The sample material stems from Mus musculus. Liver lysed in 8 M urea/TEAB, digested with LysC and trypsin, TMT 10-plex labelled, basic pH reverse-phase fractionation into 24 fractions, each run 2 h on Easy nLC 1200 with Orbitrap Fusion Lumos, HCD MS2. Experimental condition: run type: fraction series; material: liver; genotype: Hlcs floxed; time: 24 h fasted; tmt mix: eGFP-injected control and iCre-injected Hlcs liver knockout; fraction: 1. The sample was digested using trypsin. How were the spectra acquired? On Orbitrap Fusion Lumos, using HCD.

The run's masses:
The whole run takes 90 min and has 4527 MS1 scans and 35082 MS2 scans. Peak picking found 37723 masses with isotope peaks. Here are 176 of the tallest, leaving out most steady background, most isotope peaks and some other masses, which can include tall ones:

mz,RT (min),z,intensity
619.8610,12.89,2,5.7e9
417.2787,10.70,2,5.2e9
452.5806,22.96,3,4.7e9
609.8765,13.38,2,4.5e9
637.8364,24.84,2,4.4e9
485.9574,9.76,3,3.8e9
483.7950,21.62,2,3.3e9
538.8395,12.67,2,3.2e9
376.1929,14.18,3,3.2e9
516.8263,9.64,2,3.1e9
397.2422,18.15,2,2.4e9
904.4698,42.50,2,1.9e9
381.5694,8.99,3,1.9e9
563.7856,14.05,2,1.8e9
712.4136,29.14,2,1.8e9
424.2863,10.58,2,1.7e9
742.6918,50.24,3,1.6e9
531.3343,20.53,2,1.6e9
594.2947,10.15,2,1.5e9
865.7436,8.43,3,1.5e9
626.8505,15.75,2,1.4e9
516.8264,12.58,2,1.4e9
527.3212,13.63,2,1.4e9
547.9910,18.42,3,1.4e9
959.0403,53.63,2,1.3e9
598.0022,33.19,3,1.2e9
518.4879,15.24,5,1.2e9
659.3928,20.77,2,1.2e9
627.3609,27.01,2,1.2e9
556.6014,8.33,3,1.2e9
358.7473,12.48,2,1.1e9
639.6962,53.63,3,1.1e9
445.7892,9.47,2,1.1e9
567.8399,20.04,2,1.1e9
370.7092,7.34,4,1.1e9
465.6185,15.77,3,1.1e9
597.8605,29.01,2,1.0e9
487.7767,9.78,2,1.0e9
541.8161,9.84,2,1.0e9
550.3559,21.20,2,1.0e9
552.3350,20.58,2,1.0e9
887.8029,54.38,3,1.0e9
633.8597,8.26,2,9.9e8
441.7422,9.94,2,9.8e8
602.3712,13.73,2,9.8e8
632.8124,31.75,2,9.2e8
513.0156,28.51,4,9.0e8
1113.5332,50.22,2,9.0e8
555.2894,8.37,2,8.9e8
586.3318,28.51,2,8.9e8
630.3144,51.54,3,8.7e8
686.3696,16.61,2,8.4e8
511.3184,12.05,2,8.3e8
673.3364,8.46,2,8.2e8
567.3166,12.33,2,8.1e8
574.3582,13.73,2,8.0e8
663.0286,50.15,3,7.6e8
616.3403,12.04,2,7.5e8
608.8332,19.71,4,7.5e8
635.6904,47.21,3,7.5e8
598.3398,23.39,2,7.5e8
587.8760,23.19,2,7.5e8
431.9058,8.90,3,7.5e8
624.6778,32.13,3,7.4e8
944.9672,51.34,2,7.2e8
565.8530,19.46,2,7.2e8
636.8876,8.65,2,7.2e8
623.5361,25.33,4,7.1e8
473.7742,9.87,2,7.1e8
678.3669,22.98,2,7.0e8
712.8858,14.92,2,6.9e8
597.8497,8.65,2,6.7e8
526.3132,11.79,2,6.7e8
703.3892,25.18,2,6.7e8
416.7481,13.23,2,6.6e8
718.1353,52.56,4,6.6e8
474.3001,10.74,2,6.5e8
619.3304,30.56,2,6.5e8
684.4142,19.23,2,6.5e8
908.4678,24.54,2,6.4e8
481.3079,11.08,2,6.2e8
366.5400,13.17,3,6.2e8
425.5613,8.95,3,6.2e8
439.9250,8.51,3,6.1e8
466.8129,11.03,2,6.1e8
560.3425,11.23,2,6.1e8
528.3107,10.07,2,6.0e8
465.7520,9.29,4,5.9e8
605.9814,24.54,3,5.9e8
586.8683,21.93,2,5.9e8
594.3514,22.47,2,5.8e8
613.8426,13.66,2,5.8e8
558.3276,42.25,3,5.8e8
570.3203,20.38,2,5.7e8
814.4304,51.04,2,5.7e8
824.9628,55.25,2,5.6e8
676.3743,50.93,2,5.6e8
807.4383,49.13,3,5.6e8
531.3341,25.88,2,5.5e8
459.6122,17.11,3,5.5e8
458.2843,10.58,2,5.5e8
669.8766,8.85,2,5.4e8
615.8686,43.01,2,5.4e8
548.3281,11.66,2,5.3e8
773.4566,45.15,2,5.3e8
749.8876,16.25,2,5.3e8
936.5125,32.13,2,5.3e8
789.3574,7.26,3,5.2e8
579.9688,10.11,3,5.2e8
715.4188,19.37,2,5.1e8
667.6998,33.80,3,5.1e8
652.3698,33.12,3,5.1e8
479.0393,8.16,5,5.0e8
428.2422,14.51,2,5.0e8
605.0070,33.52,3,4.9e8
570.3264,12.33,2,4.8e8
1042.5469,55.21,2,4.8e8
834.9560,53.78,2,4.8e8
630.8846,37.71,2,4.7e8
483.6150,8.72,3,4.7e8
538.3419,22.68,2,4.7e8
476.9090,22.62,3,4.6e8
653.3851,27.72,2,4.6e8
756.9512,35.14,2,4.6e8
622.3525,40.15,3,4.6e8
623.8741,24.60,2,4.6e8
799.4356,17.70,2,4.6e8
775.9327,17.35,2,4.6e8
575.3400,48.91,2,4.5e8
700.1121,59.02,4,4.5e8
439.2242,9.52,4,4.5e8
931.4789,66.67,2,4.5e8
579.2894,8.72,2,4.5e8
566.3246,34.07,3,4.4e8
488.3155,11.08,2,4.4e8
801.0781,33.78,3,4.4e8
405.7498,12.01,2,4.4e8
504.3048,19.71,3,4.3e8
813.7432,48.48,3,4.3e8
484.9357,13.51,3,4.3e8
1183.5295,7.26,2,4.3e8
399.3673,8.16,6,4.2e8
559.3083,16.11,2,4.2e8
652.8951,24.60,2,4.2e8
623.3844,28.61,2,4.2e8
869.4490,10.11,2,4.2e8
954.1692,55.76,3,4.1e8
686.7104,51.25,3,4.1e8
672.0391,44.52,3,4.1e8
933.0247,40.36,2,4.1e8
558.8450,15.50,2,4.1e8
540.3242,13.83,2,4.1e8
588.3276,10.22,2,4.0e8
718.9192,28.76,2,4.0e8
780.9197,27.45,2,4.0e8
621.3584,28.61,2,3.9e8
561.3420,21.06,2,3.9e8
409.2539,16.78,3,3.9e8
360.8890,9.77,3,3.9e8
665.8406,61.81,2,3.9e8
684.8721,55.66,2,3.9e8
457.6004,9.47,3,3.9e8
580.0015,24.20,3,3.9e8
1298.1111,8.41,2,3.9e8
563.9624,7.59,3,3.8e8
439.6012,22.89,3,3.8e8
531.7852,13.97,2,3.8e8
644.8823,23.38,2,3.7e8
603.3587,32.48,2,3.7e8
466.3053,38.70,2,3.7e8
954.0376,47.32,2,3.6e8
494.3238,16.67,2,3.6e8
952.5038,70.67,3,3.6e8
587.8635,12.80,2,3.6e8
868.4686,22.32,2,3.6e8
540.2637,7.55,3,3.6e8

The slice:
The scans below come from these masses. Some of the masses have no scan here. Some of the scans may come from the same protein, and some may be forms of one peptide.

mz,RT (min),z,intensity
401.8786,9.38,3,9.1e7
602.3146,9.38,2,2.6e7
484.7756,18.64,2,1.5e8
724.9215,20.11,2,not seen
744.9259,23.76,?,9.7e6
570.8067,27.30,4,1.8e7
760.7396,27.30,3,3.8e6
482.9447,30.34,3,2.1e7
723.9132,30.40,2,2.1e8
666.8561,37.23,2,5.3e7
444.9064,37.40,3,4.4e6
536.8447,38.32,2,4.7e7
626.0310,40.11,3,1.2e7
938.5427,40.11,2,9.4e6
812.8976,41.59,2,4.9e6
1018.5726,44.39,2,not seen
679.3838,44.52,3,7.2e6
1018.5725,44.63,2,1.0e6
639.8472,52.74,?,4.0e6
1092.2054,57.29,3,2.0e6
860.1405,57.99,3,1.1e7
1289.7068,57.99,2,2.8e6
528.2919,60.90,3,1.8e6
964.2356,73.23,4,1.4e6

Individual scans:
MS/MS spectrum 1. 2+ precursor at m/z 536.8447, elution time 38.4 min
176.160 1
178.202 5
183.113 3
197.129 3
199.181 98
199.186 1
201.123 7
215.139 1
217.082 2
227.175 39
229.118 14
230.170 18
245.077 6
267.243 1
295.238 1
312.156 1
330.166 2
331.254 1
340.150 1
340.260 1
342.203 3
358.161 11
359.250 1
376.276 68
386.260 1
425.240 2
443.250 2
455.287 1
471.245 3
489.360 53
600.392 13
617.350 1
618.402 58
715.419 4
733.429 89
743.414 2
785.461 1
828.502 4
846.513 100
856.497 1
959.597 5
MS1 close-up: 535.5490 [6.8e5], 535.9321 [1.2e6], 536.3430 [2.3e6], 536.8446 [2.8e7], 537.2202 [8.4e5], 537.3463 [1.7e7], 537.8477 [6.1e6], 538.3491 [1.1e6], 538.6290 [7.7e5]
What it could be:
1. IILDELK[TMT6plex] (prob. 99%)
From: UDP-glucuronosyltransferase (Ugt2b36, Q3UEP4)
Ion assignments: y5+ at 846.513, a2+ at 199.181, y4+ at 733.429, y1+ at 376.276, y3+ at 618.402, y2+ at 489.360, b2+ at 227.175, intact tag at 230.170, int(LD) at 229.118, y3-H2O+ at 600.392, int(LDE) at 358.161, int(LD-CO) at 201.123, int(DE) at 245.077, y6+ at 959.597, y4-H2O+ at 715.419, y5-H2O+ at 828.502, int(ILD) at 342.203, int(ILDE) at 471.245, int(DE-CO) at 217.082, int(LDE-H2O) at 340.150, y1-NH3+ at 359.250, b3+ at 340.260, b4+ at 455.287

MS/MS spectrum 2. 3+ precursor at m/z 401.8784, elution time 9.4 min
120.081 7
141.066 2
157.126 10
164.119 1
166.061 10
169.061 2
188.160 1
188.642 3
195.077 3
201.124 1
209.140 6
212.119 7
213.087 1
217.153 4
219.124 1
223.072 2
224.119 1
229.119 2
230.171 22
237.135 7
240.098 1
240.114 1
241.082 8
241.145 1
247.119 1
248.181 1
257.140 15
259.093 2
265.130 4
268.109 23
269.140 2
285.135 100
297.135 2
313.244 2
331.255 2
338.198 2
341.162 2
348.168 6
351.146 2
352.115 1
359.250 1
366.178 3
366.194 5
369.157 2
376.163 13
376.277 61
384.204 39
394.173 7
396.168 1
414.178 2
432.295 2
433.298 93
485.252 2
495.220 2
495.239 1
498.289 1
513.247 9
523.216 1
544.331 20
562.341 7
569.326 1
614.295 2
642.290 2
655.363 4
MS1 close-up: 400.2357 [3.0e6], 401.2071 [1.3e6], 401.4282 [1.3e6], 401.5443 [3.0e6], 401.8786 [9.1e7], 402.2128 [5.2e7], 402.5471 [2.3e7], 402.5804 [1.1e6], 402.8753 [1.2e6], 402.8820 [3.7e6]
What it could be:
1. FHVEEEGK[TMT6plex] (prob. 99%)
From: Phosphoglycerate kinase 1 (Pgk1, P09411) (or a close relative)
Ion assignments: b2+ at 285.135, y2+ at 433.298, y1+ at 376.277, b3+ at 384.204, intact tag at 230.171, y3-H2O+ at 544.331, a2+ at 257.140, b4+ at 513.247, int(EE-H2O) at 241.082, int(HV) at 237.135, F immonium at 120.081, y3+ at 562.341, int(HV-CO) at 209.140, int(HVE-H2O) at 348.168, b3-H2O+ at 366.194, y2++ at 217.153, y1++ at 188.642, int(HVE) at 366.178, b5+ at 642.290, a4+ at 485.252, int(VE) at 229.119, a5+ at 614.295, int(HVEE) at 495.220, int(EE) at 259.093, y1-NH3+ at 359.250, int(VE-CO) at 201.124, b4-H2O+ at 495.239

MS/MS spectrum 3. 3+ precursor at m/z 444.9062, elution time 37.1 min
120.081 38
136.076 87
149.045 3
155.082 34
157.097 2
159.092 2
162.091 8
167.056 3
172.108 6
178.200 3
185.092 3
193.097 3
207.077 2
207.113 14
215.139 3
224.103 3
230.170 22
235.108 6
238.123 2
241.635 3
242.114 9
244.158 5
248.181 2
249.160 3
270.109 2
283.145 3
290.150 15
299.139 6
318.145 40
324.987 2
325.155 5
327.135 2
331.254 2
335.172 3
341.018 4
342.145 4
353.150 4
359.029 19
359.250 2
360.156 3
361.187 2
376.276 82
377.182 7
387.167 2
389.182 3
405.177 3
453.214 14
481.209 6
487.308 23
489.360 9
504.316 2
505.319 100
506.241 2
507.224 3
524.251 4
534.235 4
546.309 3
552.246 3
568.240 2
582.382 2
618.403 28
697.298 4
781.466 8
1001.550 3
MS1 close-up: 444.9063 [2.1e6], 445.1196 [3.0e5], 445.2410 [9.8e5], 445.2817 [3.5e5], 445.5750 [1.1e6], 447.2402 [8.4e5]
What it could be:
1. FSPGYYLEK[TMT6plex] (prob. 99%)
From: UDP-glucuronosyltransferase (Ugt2b36, Q3UEP4)
Ion assignments: y2+ at 505.319, Y immonium at 136.076, y1+ at 376.276, int(PGY) at 318.145, F immonium at 120.081, int(PG) at 155.082, y3+ at 618.403, y2-H2O+ at 487.308, intact tag at 230.170, a2+ at 207.113, int(SPG) at 242.114, y4+ at 781.466, int(PGYY) at 481.209, int(YY-CO) at 299.139, b2+ at 235.108, y2-H2O++ at 244.158, b5-H2O+ at 534.235, a5+ at 524.251, b6-H2O+ at 697.298, b5+ at 552.246, b4+ at 389.182, int(SPGY) at 405.177, y6+ at 1001.550, int(SPG-H2O) at 224.103, int(SP) at 185.092, int(SP-CO) at 157.097, a4+ at 361.187, int(YY) at 327.135, y1-NH3+ at 359.250

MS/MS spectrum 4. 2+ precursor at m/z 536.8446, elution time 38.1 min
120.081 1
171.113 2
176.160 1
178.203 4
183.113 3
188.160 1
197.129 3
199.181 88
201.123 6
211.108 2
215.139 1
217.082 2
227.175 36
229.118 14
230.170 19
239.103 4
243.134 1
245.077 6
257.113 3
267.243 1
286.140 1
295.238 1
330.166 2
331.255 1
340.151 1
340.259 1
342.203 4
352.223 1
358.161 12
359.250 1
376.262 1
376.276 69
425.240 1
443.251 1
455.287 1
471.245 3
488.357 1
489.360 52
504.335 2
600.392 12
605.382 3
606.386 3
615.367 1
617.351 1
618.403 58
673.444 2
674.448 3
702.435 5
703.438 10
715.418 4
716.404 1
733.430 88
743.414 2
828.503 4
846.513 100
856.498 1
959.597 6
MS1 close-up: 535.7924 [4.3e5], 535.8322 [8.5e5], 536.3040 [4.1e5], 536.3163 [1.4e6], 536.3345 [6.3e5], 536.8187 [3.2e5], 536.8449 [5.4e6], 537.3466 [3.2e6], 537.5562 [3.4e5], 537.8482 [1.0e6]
Same precursor as scan 1 and at about the same time. The peaks in common include scan 1's b3+, b4+, y1+, y2+, y3+, y4+, y5+ and y6+.
What it could be:
1. IILDELK[TMT6plex] (prob. 99%)
From: UDP-glucuronosyltransferase (Ugt2b36, Q3UEP4)
Ion assignments: y5+ at 846.513, a2+ at 199.181, y4+ at 733.430, y1+ at 376.276, y3+ at 618.403, y2+ at 489.360, b2+ at 227.175, intact tag at 230.170, int(LD) at 229.118, y3-H2O+ at 600.392, int(LDE) at 358.161, int(LD-CO) at 201.123, int(DE) at 245.077, y6+ at 959.597, y5-H2O+ at 828.503, int(ILD) at 342.203, y4-H2O+ at 715.418, int(ILDE) at 471.245, int(DE-CO) at 217.082, y4-NH3+ at 716.404, b4+ at 455.287, int(LDE-H2O) at 340.151, y1-NH3+ at 359.250, b3+ at 340.259, int(EL-CO) at 215.139, int(EL) at 243.134

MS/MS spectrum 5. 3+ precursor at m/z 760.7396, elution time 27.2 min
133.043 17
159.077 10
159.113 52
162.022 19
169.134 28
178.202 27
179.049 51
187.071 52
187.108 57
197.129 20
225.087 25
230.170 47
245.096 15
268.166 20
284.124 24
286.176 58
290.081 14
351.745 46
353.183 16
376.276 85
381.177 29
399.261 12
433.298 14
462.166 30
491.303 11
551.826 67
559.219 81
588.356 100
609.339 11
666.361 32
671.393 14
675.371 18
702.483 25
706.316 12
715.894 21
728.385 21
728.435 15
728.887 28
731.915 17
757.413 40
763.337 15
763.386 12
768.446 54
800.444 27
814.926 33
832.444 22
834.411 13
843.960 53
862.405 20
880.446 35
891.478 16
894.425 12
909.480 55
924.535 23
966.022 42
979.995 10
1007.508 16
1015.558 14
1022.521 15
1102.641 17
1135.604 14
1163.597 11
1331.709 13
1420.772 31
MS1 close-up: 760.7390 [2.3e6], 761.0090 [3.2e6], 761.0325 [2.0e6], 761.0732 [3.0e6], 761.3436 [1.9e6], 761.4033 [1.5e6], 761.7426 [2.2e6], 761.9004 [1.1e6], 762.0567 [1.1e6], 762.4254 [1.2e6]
What it could be:
1. SVVLMSHLGRPDGVPM[Oxidation]PDK[TMT6plex] (prob. 85%)
From: Phosphoglycerate kinase 1 (Pgk1, P09411)
Ion assignments: y3+ at 588.356, y1+ at 376.276, b3+ at 286.176, b2+ at 187.108, y5-CH4SO+ at 768.446, a2+ at 159.113, intact tag at 230.170, y7-CH4SO+ at 924.535, y5+ at 832.444, b3-H2O+ at 268.166, y4-CH4SO+ at 671.393, b4+ at 399.261, y2+ at 491.303

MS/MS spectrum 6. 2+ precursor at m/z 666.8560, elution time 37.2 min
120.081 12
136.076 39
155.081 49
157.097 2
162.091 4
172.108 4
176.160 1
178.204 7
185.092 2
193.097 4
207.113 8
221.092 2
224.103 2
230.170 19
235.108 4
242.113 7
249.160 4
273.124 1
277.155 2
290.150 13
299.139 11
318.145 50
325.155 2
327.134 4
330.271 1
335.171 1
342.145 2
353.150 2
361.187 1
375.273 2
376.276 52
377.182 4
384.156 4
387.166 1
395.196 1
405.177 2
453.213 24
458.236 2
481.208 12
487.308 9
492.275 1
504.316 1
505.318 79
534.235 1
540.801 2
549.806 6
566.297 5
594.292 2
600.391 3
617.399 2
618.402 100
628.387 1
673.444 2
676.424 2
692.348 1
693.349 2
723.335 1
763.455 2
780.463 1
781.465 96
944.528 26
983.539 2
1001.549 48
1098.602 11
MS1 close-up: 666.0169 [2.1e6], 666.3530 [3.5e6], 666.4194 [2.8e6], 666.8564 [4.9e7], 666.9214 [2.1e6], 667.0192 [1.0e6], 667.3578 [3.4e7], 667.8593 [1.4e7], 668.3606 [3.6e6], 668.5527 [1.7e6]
The same neutral mass as scan 3, in a different charge state and at about the same time. Shared peaks include scan 3's b2+, y1+, y2+, y3+, y4+ and y6+.
What it could be:
1. FSPGYYLEK[TMT6plex] (prob. 99%)
From: UDP-glucuronosyltransferase (Ugt2b36, Q3UEP4)
Ion assignments: y3+ at 618.402, y4+ at 781.465, y2+ at 505.318, y1+ at 376.276, int(PGY) at 318.145, int(PG) at 155.081, y6+ at 1001.549, Y immonium at 136.076, y5+ at 944.528, intact tag at 230.170, F immonium at 120.081, int(PGYY) at 481.208, int(YY-CO) at 299.139, y7+ at 1098.602, y2-H2O+ at 487.308, a2+ at 207.113, int(SPG) at 242.113, y7++ at 549.806, int(YY) at 327.134, b2+ at 235.108, int(YL-CO) at 249.160, int(GY-CO) at 193.097, int(GYY) at 384.156, y3-H2O+ at 600.391, int(PGYYL) at 594.292, y6-H2O+ at 983.539, int(GY) at 221.092, int(SP-CO) at 157.097, y4-H2O+ at 763.455, int(SP) at 185.092, int(SPGY) at 405.177, int(SPG-H2O) at 224.103, int(YL) at 277.155, y7-H2O++ at 540.801, int(PGYYLE) at 723.335, b5-H2O+ at 534.235, y6-H2O++ at 492.275

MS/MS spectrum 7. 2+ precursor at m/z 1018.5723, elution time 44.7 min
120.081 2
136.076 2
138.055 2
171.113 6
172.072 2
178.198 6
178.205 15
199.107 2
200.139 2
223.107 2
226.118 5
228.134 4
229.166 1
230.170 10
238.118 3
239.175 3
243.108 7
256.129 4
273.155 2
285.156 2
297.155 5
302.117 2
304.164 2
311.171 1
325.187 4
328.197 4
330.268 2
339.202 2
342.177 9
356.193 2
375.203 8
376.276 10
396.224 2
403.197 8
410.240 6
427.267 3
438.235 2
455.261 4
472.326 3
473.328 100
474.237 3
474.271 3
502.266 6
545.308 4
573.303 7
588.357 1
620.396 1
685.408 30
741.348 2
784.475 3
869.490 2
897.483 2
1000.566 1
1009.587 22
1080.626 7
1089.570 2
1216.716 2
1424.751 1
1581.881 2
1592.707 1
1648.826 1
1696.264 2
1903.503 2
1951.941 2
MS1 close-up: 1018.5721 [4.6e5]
What it could be:
1. VAGNIPTGFVAPQVPDPK[TMT6plex] (prob. 99%)
From: Sulfate anion transporter 1 (Slc26a1, P58735)
Ion assignments: y2+ at 473.328, y4+ at 685.408, y7+ at 1009.587, y1+ at 376.276, intact tag at 230.170, b4+ at 342.177, int(GFVA) at 375.203, int(PTGF) at 403.197, int(AGN) at 243.108, int(PTGFVA) at 573.303, y8+ at 1080.626, int(PTGFV) at 502.266, b2+ at 171.113, int(APQ) at 297.155, int(PQ) at 226.118, int(NIP) at 325.187, b5+ at 455.261, b3+ at 228.134, int(PTG) at 256.129, y5+ at 784.475, a5+ at 427.267, int(PTG-H2O) at 238.118, int(GN) at 172.072, y13+ at 1581.881, F immonium at 120.081, int(AGNI) at 356.193, int(PT) at 199.107, int(VAPQ) at 396.224, int(GNI) at 285.156, b5-NH3+ at 438.235, a3+ at 200.139, int(GFV) at 304.164, y3+ at 588.357

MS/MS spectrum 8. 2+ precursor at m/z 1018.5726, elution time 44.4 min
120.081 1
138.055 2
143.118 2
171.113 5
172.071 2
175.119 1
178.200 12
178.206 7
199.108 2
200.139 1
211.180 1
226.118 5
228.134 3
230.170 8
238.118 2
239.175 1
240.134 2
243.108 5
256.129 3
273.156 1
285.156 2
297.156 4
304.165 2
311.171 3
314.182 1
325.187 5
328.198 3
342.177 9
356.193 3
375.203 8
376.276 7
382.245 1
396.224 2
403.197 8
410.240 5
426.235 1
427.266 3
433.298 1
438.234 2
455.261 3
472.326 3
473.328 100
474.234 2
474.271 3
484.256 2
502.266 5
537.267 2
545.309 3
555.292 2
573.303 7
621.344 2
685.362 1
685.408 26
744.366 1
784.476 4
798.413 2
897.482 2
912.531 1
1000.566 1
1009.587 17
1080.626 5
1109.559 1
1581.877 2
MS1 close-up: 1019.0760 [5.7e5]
The same precursor as scan 7 and at about the same time. Recurring here: scan 7's b5+, y1+, y2+, y4+, y5+, y7+, y8+ and y13+.
What it could be:
1. VAGNIPTGFVAPQVPDPK[TMT6plex] (prob. 99%)
From: Sulfate anion transporter 1 (Slc26a1, P58735)
Ion assignments: y2+ at 473.328, y4+ at 685.408, y7+ at 1009.587, b4+ at 342.177, intact tag at 230.170, int(PTGF) at 403.197, int(GFVA) at 375.203, int(PTGFVA) at 573.303, y1+ at 376.276, int(PTGFV) at 502.266, y8+ at 1080.626, int(AGN) at 243.108, int(PQ) at 226.118, b2+ at 171.113, int(NIP) at 325.187, int(APQ) at 297.156, y5+ at 784.476, b5+ at 455.261, int(AGNI) at 356.193, b3+ at 228.134, int(PTG) at 256.129, a5+ at 427.266, int(PT) at 199.108, int(VAPQ) at 396.224, y13+ at 1581.877, int(PTG-H2O) at 238.118, int(GN) at 172.071, int(GFV) at 304.165, a2+ at 143.118, b5-NH3+ at 438.234, int(GNI) at 285.156, int(PQVPD) at 537.267, a4+ at 314.182, y6+ at 912.531, a3+ at 200.139, F immonium at 120.081, int(NIPT) at 426.235

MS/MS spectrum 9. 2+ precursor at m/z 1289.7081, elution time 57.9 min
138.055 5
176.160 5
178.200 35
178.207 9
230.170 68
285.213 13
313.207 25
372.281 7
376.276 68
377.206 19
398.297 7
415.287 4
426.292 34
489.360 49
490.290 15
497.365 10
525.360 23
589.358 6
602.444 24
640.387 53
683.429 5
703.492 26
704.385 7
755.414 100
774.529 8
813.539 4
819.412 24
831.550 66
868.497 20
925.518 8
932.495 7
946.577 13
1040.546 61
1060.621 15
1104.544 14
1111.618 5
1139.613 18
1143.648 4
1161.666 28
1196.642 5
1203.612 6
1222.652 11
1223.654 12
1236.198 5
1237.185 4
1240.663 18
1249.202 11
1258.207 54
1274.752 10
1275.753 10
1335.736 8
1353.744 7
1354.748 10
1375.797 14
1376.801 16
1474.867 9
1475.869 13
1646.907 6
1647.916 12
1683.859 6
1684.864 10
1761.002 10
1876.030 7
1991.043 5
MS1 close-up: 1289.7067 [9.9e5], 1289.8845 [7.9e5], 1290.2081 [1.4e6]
What it could be:
1. [TMT6plex]-M[Oxidation]LVDDIGDVTITNDGATILK[TMT6plex] (prob. 99%)
From: T-complex protein 1 subunit alpha (Tcp1, P11983)
Ion assignments: b5-CH4SO+ at 755.414, intact tag at 230.170, y1+ at 376.276, y6+ at 831.550, b8-CH4SO+ at 1040.546, b4-CH4SO+ at 640.387, y2+ at 489.360, b2-CH4SO+ at 426.292, y9+ at 1161.666, y4+ at 703.492, y3+ at 602.444, b5+ at 819.412, b3-CH4SO+ at 525.360, b6-CH4SO+ at 868.497, b1+ at 377.206, b9-CH4SO+ at 1139.613, b10-CH4SO+ at 1240.663, y11+ isotope at 1376.801, y8+ at 1060.621, b2+ at 490.290, y11+ at 1375.797, b8+ at 1104.544, y12+ isotope at 1475.869, y7+ at 946.577, y14+ isotope at 1647.916, y10+ isotope at 1275.753, y10+ at 1274.752, b14-CH4SO+ isotope at 1684.864, b11-CH4SO+ isotope at 1354.748, y12+ at 1474.867, b7-CH4SO+ at 925.518, y5+ at 774.529, b11-CH4SO+ at 1353.744, b4+ at 704.385, b6+ at 932.495, y14+ at 1646.907, b9+ at 1203.612, b3+ at 589.358, b14-CH4SO+ at 1683.859, y9-H2O+ at 1143.648, y6-H2O+ at 813.539

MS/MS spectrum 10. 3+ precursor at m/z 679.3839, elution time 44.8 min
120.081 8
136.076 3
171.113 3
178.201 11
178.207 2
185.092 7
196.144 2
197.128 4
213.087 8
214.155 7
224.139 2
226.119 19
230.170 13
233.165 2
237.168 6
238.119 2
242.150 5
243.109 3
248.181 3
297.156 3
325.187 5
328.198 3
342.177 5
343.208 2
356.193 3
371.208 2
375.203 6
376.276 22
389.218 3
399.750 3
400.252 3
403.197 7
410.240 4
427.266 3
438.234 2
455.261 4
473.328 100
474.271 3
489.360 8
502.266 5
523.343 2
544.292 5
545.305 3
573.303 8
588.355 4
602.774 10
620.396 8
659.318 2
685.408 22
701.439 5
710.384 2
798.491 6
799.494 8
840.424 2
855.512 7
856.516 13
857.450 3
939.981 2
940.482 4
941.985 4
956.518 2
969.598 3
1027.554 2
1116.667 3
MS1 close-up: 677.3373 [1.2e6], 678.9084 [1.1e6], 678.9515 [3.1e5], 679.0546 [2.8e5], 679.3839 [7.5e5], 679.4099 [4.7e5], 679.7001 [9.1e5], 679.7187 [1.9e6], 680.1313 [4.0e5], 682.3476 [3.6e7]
The same neutral mass as scan 7, at another charge and at about the same time. Shared peaks include scan 7's b2+, b4+, b5+, y1+, y2+, y3+ and y4+.
What it could be:
1. VAGNIPTGFVAPQVPDPK[TMT6plex] (prob. 99%)
From: Sulfate anion transporter 1 (Slc26a1, P58735)
Ion assignments: y2+ at 473.328, y1+ at 376.276, y4+ at 685.408, int(PQ) at 226.119, intact tag at 230.170, int(PTGFVA) at 573.303, F immonium at 120.081, int(PD) at 213.087, int(PTGF) at 403.197, int(PD-CO) at 185.092, int(GFVA) at 375.203, y2++ at 237.168, int(PTGFV) at 502.266, b4+ at 342.177, int(NIP) at 325.187, y3+ at 588.355, int(VP) at 197.128, b5+ at 455.261, a5+ at 427.266, int(AGN) at 243.109, int(APQ) at 297.156, b2+ at 171.113, int(AGNI) at 356.193, b9+ at 857.450, b9-NH3+ at 840.424, b10+ at 956.518, b11+ at 1027.554, b8+ at 710.384, b5-NH3+ at 438.234, y4++ at 343.208

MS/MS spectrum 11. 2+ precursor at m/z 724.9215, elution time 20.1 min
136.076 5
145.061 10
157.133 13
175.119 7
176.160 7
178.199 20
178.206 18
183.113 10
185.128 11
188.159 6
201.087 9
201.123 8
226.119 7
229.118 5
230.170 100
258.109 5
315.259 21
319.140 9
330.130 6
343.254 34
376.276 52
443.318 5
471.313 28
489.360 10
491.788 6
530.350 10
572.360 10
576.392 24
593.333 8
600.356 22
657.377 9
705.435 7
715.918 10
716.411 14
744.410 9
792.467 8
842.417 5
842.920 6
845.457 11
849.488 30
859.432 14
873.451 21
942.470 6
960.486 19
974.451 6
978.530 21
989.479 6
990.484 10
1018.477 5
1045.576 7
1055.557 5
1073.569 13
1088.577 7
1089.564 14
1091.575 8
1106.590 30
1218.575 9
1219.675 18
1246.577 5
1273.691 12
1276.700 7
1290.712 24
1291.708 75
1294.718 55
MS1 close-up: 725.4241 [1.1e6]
What it could be:
1. [TMT6plex]-LQEGSESLK[TMT6plex] (prob. 99%)
From: Signal transducer and activator of transcription 2 (Stat2, Q9WVL2)
Ion assignments: intact tag at 230.170, y1+ at 376.276, b1+ at 343.254, y6+ at 849.488, y8+ at 1106.590, b2+ at 471.313, y3+ at 576.392, b3+ at 600.356, y7+ at 978.530, a1+ at 315.259, b6+ at 873.451, b7+ at 960.486, prec-NH3++ at 716.411, y8-NH3+ at 1089.564, b8+ at 1073.569, a6+ at 845.457, int(GS) at 145.061, int(SL-H2O) at 183.113, prec-H2O++ at 715.918, a3+ at 572.360, y2+ at 489.360, b4+ at 657.377, b5+ at 744.410, int(SL) at 201.123, y5+ at 792.467, y8-H2O+ at 1088.577, a8+ at 1045.576, y4+ at 705.435, b7-H2O+ at 942.470, a2+ at 443.318, int(QE) at 258.109, b8-H2O+ at 1055.557

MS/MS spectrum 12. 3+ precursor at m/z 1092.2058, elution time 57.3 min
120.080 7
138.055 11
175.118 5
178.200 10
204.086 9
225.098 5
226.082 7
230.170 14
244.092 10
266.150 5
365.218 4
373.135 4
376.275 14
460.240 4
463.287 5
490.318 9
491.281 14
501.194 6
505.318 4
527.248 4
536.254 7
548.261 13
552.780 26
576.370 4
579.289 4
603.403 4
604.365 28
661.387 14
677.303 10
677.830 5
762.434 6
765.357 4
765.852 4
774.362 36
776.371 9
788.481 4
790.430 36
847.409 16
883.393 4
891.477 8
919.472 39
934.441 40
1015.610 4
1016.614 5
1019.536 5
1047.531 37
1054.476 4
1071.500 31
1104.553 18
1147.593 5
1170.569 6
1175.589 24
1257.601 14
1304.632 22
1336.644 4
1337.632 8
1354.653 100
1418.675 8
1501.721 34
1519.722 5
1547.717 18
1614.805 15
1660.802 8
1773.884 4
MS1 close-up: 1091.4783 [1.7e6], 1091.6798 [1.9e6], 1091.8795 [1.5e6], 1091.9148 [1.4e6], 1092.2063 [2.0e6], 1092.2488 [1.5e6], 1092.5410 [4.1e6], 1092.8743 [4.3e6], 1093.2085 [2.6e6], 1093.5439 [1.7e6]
What it could be:
1. [TMT6plex]-GGFLGEEQGAENELLFPSVHSAVEAAC[Carbamidomethyl]AR (prob. 99%)
From: Sulfate anion transporter 1 (Slc26a1, P58735)
Ion assignments: y13+ at 1354.653, y9+ at 934.441, b7+ at 919.472, b8+ at 1047.531, b6+ at 790.430, y14+ at 1501.721, y10+ at 1071.500, b4+ at 604.365, b10+ at 1175.589, b11+ at 1304.632, b13+ at 1547.717, b9+ at 1104.553, y8+ at 847.409, y15+ at 1614.805, intact tag at 230.170, b3+ at 491.281, b5+ at 661.387, y12+ at 1257.601, y5+ at 548.261, y6+ at 677.303, int(EN) at 244.092, y7+ at 776.371, a7+ at 891.477, y13-NH3+ at 1337.632, b14+ at 1660.802, b12+ at 1418.675, int(EN-H2O) at 226.082, F immonium at 120.080, y10++ at 536.254, a6+ at 762.434, y11+ at 1170.569, a8+ at 1019.536, y1+ at 175.118, y13++ at 677.830, a10+ at 1147.593, a3+ at 463.287, int(HS) at 225.098, a13+ at 1519.722, y10-H2O++ at 527.248, b15+ at 1773.884, int(ENE) at 373.135, int(PSVHSA) at 579.289, y13-H2O+ at 1336.644, a4+ at 576.370, y10-NH3+ at 1054.476

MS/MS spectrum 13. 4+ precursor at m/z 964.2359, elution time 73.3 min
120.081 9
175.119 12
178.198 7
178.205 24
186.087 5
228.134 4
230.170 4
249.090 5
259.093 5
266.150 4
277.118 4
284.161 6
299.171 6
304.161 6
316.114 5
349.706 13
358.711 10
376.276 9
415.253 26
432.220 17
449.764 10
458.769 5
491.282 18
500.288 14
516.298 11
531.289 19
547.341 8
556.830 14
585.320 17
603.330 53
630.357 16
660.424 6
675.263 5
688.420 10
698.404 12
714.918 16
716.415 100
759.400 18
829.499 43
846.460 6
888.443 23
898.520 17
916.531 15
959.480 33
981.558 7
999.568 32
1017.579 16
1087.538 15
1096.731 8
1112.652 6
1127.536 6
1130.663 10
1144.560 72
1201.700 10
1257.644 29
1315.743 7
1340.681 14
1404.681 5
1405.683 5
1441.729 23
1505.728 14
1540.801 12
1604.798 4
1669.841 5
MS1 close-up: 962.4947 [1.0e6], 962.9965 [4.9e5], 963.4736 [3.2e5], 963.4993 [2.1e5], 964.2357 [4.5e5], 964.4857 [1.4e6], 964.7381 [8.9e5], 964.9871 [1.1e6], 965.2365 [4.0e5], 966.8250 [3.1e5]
What it could be:
1. [TMT6plex]-ASGASILSTLANLEGEETFEVTM[Oxidation]LGQAEEVVQER (prob. 99%)
From: T-complex protein 1 subunit alpha (Tcp1, P11983)
Ion assignments: b6+ at 716.415, y10+ at 1144.560, b5+ at 603.330, b7+ at 829.499, y8+ at 959.480, b9-H2O+ at 999.568, y11+ at 1257.644, int(ILST) at 415.253, y7+ at 888.443, y13-CH4SO+ at 1441.729, y4+ at 531.289, y6+ at 759.400, b5-H2O+ at 585.320, y3+ at 432.220, b8-H2O+ at 898.520, y5+ at 630.357, b9+ at 1017.579, b8+ at 916.531, y9+ at 1087.538, y13+ at 1505.728, y12-CH4SO+ at 1340.681, y14-CH4SO+ at 1540.801, b6-H2O+ at 698.404, y1+ at 175.119, b4+ at 516.298, a6+ at 688.420, b10+ at 1130.663, b11+ at 1201.700, F immonium at 120.081, b12+ at 1315.743, int(LAN) at 299.171, y10-NH3+ at 1127.536, b10-H2O+ at 1112.652, y2+ at 304.161, y12+ isotope at 1405.683, int(TM[Oxidation]) at 249.090, y12+ at 1404.681, y15-CH4SO+ at 1669.841, int(AN) at 186.087, int(EE) at 259.093, int(EGE) at 316.114, y14+ at 1604.798, int(FE) at 277.118, y4++ at 266.150, intact tag at 230.170, int(NL) at 228.134

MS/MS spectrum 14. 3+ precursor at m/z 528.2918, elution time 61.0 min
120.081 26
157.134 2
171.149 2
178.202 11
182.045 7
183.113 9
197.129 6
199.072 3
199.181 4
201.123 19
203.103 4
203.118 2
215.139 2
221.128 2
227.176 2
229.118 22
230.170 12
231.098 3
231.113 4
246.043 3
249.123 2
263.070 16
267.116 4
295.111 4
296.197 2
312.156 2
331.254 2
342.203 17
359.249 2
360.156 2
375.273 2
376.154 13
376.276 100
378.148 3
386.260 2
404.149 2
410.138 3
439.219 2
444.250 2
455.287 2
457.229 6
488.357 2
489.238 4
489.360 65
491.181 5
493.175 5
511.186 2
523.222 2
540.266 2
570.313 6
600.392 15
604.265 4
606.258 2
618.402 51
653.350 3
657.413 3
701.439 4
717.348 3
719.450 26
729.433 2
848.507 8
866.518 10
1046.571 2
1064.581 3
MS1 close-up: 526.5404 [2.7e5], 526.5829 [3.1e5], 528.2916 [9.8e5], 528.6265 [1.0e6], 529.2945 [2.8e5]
What it could be:
1. LDILDM[Oxidation]FTEIK[TMT6plex] (prob. 99%)
From: Adenylosuccinate synthetase isozyme 2 (Adss2, P46664)
Ion assignments: y1+ at 376.276, y2+ at 489.360, y3+ at 618.402, F immonium at 120.081, y4+ at 719.450, b2+ at 229.118, a2+ at 201.123, b3+ at 342.203, int(DM[Oxidation]) at 263.070, y3-H2O+ at 600.392, int(LDM[Oxidation]) at 376.154, intact tag at 230.170, y5+ at 866.518, y5-H2O+ at 848.507, b5+ at 570.313, int(DILD) at 457.229, y4-H2O+ at 701.439, int(M[Oxidation]F) at 295.111, int(FT-H2O) at 231.113, int(IL-CO) at 199.181, int(ILDM[Oxidation]) at 489.238, int(M[Oxidation]F-CO) at 267.116, int(TE-CO) at 203.103, b6+ at 717.348, int(DM[Oxidation]F) at 410.138, int(TE) at 231.098, b6-CH4SO+ at 653.350, y7-CH4SO+ at 1064.581, int(FT) at 249.123, int(DM[Oxidation]FT) at 511.186, int(LDM[Oxidation]F) at 523.222, int(FT-CO) at 221.128, y1-NH3+ at 359.249, int(IL) at 227.176, b4+ at 455.287

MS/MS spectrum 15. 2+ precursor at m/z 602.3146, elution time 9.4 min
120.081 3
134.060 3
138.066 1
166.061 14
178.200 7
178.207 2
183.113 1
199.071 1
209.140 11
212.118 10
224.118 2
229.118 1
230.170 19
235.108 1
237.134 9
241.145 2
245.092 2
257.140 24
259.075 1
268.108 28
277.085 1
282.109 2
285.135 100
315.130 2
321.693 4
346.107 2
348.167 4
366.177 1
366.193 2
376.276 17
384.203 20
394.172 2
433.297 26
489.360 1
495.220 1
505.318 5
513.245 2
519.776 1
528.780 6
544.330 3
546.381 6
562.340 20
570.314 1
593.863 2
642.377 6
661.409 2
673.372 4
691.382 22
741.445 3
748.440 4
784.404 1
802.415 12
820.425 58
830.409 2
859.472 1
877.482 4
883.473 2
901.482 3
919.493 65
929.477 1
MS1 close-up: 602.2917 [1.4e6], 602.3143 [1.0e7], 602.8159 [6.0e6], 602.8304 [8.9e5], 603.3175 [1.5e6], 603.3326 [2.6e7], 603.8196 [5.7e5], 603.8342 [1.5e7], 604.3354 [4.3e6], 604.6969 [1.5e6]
Same neutral mass as scan 2, at another charge and at about the same time. Recurring here: that scan's b2+, b3+, b4+, y1+, y2+ and y3+.
What it could be:
1. FHVEEEGK[TMT6plex] (prob. 99%)
From: Phosphoglycerate kinase 1 (Pgk1, P09411) (or a close relative)
Ion assignments: b2+ at 285.135, y6+ at 919.493, y5+ at 820.425, y2+ at 433.297, a2+ at 257.140, y4+ at 691.382, b3+ at 384.203, y3+ at 562.340, intact tag at 230.170, y1+ at 376.276, y5-H2O+ at 802.415, int(HV-CO) at 209.140, int(HV) at 237.134, y7++ at 528.780, y4-H2O+ at 673.372, int(HVE-H2O) at 348.167, y3-H2O+ at 544.330, y6-H2O+ at 901.482, F immonium at 120.081, b4+ at 513.245, b3-H2O+ at 366.193, int(HVE) at 366.177, int(HVEE) at 495.220, int(VE) at 229.118, y7-H2O++ at 519.776

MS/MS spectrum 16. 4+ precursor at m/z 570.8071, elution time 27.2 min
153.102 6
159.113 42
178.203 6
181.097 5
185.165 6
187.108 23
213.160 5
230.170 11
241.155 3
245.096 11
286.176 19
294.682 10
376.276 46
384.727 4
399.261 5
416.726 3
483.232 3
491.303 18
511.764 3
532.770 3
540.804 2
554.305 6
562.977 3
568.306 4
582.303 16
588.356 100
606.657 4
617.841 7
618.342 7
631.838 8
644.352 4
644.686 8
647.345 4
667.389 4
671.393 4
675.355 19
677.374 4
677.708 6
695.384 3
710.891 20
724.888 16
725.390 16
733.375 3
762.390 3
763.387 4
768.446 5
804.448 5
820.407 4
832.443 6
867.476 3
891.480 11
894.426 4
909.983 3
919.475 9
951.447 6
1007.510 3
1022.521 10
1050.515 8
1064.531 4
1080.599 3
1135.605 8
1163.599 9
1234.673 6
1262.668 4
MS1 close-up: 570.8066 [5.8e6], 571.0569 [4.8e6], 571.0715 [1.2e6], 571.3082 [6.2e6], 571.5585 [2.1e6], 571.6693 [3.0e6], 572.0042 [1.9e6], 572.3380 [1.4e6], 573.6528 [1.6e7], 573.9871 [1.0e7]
The same neutral mass as scan 5, in a different charge state and at about the same time. The peaks in common include that scan's b2+, b3+, b4+, y1+, y2+, y3+ and y5+.
What it could be:
1. SVVLMSHLGRPDGVPM[Oxidation]PDK[TMT6plex] (prob. 95%)
From: Phosphoglycerate kinase 1 (Pgk1, P09411)
Ion assignments: y3+ at 588.356, y1+ at 376.276, a2+ at 159.113, b2+ at 187.108, b3+ at 286.176, b13++ at 675.355, y2+ at 491.303, b14++ isotope at 725.390, b14++ at 724.888, int(PM[Oxidation]) at 245.096, intact tag at 230.170, y3++ at 294.682, y5+ at 832.443, int(VL-CO) at 185.165, int(VL) at 213.160, b4+ at 399.261, y5-CH4SO+ at 768.446, y5-CH4SO++ at 384.727, y4-CH4SO+ at 671.393, y5++ at 416.726, b8+ at 867.476, b10+ at 1080.599, b10++ at 540.804

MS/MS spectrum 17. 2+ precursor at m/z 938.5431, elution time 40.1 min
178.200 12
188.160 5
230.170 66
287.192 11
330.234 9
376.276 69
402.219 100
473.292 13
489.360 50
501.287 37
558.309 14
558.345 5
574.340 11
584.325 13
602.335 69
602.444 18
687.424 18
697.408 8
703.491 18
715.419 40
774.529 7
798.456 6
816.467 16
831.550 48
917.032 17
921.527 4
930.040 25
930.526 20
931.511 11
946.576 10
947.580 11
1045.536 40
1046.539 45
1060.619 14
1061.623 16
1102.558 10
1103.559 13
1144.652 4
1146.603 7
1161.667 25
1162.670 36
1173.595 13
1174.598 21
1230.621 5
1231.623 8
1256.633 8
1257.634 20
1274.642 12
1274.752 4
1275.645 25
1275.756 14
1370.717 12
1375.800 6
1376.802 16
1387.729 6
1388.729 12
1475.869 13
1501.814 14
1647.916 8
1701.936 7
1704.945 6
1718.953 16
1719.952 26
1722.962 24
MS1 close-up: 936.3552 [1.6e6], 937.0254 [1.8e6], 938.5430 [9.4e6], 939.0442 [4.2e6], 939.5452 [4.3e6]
Against scan 9, this peptide measures about 702.33 Da lighter. Shared peaks include scan 9's y4+, y5+, y6+, y7+, y8+, y9+, y10+ and y11+. Shifted by that mass: that scan's b8+ to 402.219 (b2+ here), b9+ to 501.287 (b3+ here).
What it could be:
1. [TMT6plex]-GDVTITNDGATILK[TMT6plex] (prob. 99%)
From: T-complex protein 1 subunit alpha (Tcp1, P11983) (or a close relative)
Ion assignments: b2+ at 402.219, b4+ at 602.335, y1+ at 376.276, intact tag at 230.170, y2+ at 489.360, y6+ at 831.550, b8+ isotope at 1046.539, b8+ at 1045.536, b5+ at 715.419, b3+ at 501.287, y9+ isotope at 1162.670, y9+ at 1161.667, a5+ at 687.424, y4+ at 703.491, y3+ at 602.444, b6+ at 816.467, y8+ isotope at 1061.623, y8+ at 1060.619, b10+ at 1173.595, a3+ at 473.292, b4-H2O+ at 584.325, b9+ isotope at 1103.559, b11+ at 1274.642, a4+ at 574.340, b1+ at 287.192, y7+ isotope at 947.580, b9+ at 1102.558, y7+ at 946.576, b11-H2O+ at 1256.633, b5-H2O+ at 697.408, y5+ at 774.529, b6-H2O+ at 798.456, b12+ at 1387.729, y11+ at 1375.800, y10+ at 1274.752, y9-NH3+ at 1144.652

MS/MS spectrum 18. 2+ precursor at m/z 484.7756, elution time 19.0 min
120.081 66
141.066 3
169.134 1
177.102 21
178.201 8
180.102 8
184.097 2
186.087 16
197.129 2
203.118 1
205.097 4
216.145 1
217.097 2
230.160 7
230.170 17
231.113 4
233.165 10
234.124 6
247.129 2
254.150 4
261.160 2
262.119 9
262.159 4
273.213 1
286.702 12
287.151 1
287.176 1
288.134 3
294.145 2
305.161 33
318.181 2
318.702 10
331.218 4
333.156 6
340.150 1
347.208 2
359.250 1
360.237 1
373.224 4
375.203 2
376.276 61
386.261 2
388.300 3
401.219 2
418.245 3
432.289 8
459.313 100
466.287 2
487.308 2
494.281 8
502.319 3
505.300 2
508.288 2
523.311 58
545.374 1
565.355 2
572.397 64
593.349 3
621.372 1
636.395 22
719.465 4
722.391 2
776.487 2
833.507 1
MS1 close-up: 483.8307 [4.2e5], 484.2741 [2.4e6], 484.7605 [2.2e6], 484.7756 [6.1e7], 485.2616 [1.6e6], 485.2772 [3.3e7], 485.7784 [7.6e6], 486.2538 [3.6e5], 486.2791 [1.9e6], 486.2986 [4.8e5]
What it could be:
1. AGGFLM[Oxidation]K[TMT6plex] (prob. 95%)
From: Phosphoglycerate kinase 1 (Pgk1, P09411)
Ion assignments: y2-CH4SO+ at 459.313, F immonium at 120.081, y3-CH4SO+ at 572.397, y1+ at 376.276, y2+ at 523.311, a4+ at 305.161, y3+ at 636.395, intact tag at 230.170, b3+ at 186.087, int(GGF) at 262.119, b4+ at 333.156, y4-CH4SO+ at 719.465, y5-CH4SO+ at 776.487, y2-H2O+ at 505.300, int(GFL) at 318.181, int(GGFL) at 375.203, y6-CH4SO+ at 833.507, y1-NH3+ at 359.250

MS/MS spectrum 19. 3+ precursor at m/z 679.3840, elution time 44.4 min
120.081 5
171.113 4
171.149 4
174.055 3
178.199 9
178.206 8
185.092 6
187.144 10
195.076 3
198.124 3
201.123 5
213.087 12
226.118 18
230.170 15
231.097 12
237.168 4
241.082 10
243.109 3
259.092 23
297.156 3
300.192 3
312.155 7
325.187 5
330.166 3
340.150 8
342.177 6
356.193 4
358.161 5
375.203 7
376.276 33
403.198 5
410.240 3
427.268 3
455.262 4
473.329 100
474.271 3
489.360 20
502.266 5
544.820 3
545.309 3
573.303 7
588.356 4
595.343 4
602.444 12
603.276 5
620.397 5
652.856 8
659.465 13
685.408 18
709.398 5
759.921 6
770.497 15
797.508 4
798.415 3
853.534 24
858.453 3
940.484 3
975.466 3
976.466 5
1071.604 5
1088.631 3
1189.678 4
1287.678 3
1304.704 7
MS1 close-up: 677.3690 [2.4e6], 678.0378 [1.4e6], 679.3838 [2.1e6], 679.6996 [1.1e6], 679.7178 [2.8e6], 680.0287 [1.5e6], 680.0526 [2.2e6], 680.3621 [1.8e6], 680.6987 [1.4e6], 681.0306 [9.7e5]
Same neutral mass as scan 7, in a different charge state and at about the same time. Recurring here: scan 7's b2+, b4+, b5+, y1+, y2+, y3+ and y4+.
What it could be:
1. VAGNIPTGFVAPQVPDPK[TMT6plex] (prob. 90%)
From: Sulfate anion transporter 1 (Slc26a1, P58735)
Ion assignments: y2+ at 473.329, y1+ at 376.276, y4+ at 685.408, intact tag at 230.170, int(VPD) at 312.155, int(PTGFVA) at 573.303, int(GFVA) at 375.203, b4+ at 342.177, int(NIP) at 325.187, int(PTGF) at 403.198, int(PTGFV) at 502.266, F immonium at 120.081, y2++ at 237.168, b2+ at 171.113, y3+ at 588.356, b5+ at 455.262, int(AGNI) at 356.193, a5+ at 427.268, int(APQ) at 297.156, int(AGN) at 243.109

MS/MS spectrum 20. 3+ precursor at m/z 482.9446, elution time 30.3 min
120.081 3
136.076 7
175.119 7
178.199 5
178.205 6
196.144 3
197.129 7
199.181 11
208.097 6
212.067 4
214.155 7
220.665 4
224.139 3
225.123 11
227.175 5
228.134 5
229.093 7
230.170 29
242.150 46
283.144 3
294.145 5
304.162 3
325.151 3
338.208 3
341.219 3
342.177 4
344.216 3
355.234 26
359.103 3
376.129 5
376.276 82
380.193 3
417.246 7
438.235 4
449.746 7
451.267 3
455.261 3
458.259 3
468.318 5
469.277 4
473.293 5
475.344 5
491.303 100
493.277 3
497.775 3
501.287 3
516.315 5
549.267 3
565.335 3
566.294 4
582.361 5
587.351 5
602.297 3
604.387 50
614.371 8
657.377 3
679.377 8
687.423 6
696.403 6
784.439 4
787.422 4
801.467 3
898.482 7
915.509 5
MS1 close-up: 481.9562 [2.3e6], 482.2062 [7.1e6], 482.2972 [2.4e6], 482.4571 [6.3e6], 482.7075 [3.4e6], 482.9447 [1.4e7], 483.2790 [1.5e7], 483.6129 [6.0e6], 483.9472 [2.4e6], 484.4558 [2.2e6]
What it could be:
1. IQLINNM[Oxidation]LDK[TMT6plex] (prob. 99%)
From: Phosphoglycerate kinase 1 (Pgk1, P09411)
Ion assignments: y2+ at 491.303, y1+ at 376.276, y3+ at 604.387, b2+ at 242.150, intact tag at 230.170, b3+ at 355.234, int(LI-CO) at 199.181, b2-NH3+ at 225.123, b6-NH3+ at 679.377, int(NN) at 229.093, a2+ at 214.155, y4-CH4SO+ at 687.423, b6+ at 696.403, b5+ at 582.361, y2-H2O+ at 473.293, b4+ at 468.318, int(IN) at 228.134, int(NNM[Oxidation]) at 376.129, int(LI) at 227.175, y6-CH4SO+ at 915.509, int(INN) at 342.177, int(QLIN) at 469.277, int(LINN) at 455.261, y5-CH4SO+ at 801.467, int(LIN) at 341.219, b2-H2O+ at 224.139, b5-NH3+ at 565.335, b3-NH3+ at 338.208

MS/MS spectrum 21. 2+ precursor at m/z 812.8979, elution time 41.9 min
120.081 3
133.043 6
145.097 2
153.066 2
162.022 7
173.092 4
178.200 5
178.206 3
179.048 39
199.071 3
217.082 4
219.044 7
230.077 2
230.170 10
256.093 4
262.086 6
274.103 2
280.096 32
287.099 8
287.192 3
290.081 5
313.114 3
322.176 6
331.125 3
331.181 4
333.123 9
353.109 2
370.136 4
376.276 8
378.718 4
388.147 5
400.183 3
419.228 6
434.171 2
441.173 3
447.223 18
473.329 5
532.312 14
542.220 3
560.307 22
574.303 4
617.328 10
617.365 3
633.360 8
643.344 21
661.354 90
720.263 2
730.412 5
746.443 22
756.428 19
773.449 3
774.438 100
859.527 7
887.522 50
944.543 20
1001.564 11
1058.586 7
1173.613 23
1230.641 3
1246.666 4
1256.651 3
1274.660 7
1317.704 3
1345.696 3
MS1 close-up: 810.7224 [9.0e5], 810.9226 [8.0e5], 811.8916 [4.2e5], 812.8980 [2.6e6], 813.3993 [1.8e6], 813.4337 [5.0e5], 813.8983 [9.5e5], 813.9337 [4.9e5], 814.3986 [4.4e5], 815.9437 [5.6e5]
What it could be:
1. [TMT6plex]-GC[Carbamidomethyl]ITIIGGGDTATC[Carbamidomethyl] (prob. 99%)
From: Phosphoglycerate kinase 1 (Pgk1, P09411)
Ion assignments: b5+ at 774.438, b4+ at 661.354, b6+ at 887.522, y1+ at 179.048, y2+ at 280.096, b10+ at 1173.613, b3+ at 560.307, a5+ at 746.443, b4-H2O+ at 643.344, b7+ at 944.543, b5-H2O+ at 756.428, b2+ at 447.223, a3+ at 532.312, b8+ at 1001.564, intact tag at 230.170, y3-H2O+ at 333.123, a4+ at 633.360, int(GGGD) at 287.099, b11+ at 1274.660, a6+ at 859.527, b9+ at 1058.586, a2+ at 419.228, y2-H2O+ at 262.086, C(cam) immonium at 133.043, int(DT) at 217.082, a11+ at 1246.666, int(TA) at 173.092, int(GDT-H2O) at 256.093, b11-H2O+ at 1256.651, b12+ at 1345.696, b1+ at 287.192, int(DT-H2O) at 199.071, a12+ at 1317.704, int(GGDT) at 331.125, int(GGD) at 230.077, int(TA-CO) at 145.097, y8-H2O+ at 720.263, int(GDT) at 274.103, y4-H2O+ at 434.171

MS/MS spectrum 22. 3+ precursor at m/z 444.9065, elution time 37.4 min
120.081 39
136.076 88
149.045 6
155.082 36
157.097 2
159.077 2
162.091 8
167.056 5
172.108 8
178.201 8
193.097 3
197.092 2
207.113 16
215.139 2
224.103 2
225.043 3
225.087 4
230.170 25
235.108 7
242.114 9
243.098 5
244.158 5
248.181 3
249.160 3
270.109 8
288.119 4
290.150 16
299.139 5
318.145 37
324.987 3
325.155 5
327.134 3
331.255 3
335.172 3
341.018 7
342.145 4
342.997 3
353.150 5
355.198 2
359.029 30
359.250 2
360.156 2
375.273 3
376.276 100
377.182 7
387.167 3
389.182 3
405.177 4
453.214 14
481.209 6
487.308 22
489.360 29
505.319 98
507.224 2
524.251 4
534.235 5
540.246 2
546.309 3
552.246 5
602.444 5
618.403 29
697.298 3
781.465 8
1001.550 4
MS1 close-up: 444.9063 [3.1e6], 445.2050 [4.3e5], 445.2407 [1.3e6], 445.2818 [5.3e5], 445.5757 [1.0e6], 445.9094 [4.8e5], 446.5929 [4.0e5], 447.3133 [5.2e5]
Same neutral mass as scan 6, in a different charge state and at about the same time. Recurring here: scan 6's b2+, y1+, y2+, y3+, y4+ and y6+.
What it could be:
1. FSPGYYLEK[TMT6plex] (prob. 99%)
From: UDP-glucuronosyltransferase (Ugt2b36, Q3UEP4)
Ion assignments: y1+ at 376.276, y2+ at 505.319, Y immonium at 136.076, F immonium at 120.081, int(PGY) at 318.145, int(PG) at 155.082, y3+ at 618.403, intact tag at 230.170, y2-H2O+ at 487.308, a2+ at 207.113, int(SPG) at 242.114, y4+ at 781.465, b2+ at 235.108, int(PGYY) at 481.209, int(YY-CO) at 299.139, b5+ at 552.246, b5-H2O+ at 534.235, y2-H2O++ at 244.158, int(SPGY) at 405.177, y6+ at 1001.550, a5+ at 524.251, b4+ at 389.182, b6-H2O+ at 697.298, int(YY) at 327.134, int(SPG-H2O) at 224.103, y1-NH3+ at 359.250

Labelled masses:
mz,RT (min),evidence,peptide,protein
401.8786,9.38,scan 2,FHVEEEGK[TMT6plex],Pgk1 (or a close relative)
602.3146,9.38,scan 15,FHVEEEGK[TMT6plex],Pgk1 (or a close relative)
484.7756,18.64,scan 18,AGGFLM[Oxidation]K[TMT6plex],Pgk1
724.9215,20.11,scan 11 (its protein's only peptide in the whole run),[TMT6plex]-LQEGSESLK[TMT6plex],Stat2 (rests on one peptide)
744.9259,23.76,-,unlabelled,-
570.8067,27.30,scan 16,SVVLMSHLGRPDGVPM[Oxidation]PDK[TMT6plex],Pgk1
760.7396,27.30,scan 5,SVVLMSHLGRPDGVPM[Oxidation]PDK[TMT6plex],Pgk1
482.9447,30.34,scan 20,IQLINNM[Oxidation]LDK[TMT6plex],Pgk1
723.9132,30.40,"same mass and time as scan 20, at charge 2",IQLINNM[Oxidation]LDK[TMT6plex],Pgk1
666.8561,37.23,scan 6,FSPGYYLEK[TMT6plex],Ugt2b36
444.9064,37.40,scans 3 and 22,FSPGYYLEK[TMT6plex],Ugt2b36
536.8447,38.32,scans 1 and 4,IILDELK[TMT6plex],Ugt2b36
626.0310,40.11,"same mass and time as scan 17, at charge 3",[TMT6plex]-GDVTITNDGATILK[TMT6plex],Tcp1 (or a close relative)
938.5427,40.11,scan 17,[TMT6plex]-GDVTITNDGATILK[TMT6plex],Tcp1 (or a close relative)
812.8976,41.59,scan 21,[TMT6plex]-GC[Carbamidomethyl]ITIIGGGDTATC[Carbamidomethyl],Pgk1
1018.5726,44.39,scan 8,VAGNIPTGFVAPQVPDPK[TMT6plex],Slc26a1
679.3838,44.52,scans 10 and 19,VAGNIPTGFVAPQVPDPK[TMT6plex],Slc26a1
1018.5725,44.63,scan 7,VAGNIPTGFVAPQVPDPK[TMT6plex],Slc26a1
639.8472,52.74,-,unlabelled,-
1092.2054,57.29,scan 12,[TMT6plex]-GGFLGEEQGAENELLFPSVHSAVEAAC[Carbamidomethyl]AR,Slc26a1
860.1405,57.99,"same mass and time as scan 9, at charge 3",[TMT6plex]-M[Oxidation]LVDDIGDVTITNDGATILK[TMT6plex],Tcp1
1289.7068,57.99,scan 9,[TMT6plex]-M[Oxidation]LVDDIGDVTITNDGATILK[TMT6plex],Tcp1
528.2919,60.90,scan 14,LDILDM[Oxidation]FTEIK[TMT6plex],Adss2
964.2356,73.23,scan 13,[TMT6plex]-ASGASILSTLANLEGEETFEVTM[Oxidation]LGQAEEVVQER,Tcp1

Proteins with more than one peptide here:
- Scans 1, 3, 4, 6 and 22: 2 peptides of UDP-glucuronosyltransferase (Ugt2b36, Q3UEP4). These scans cover residues 41-47 and 175-183 of its 530 residues.
- Scans 2, 5, 15, 16, 18, 20 and 21: 5 peptides of Phosphoglycerate kinase 1 (Pgk1, P09411). These scans cover residues 57-75, 124-131, 185-191, 221-230 and 366-379 of its 417 residues. 1 of the peptides could also come from a close relative.
- Scans 7, 8, 10, 12 and 19: 2 peptides of Sulfate anion transporter 1 (Slc26a1, P58735). These scans cover residues 324-341 and 665-693 of its 704 residues.
- Scans 9, 13 and 17: 3 peptides of T-complex protein 1 subunit alpha (Tcp1, P11983). These scans cover residues 44-63 and 322-355 of its 556 residues. 1 of the peptides could also come from a close relative.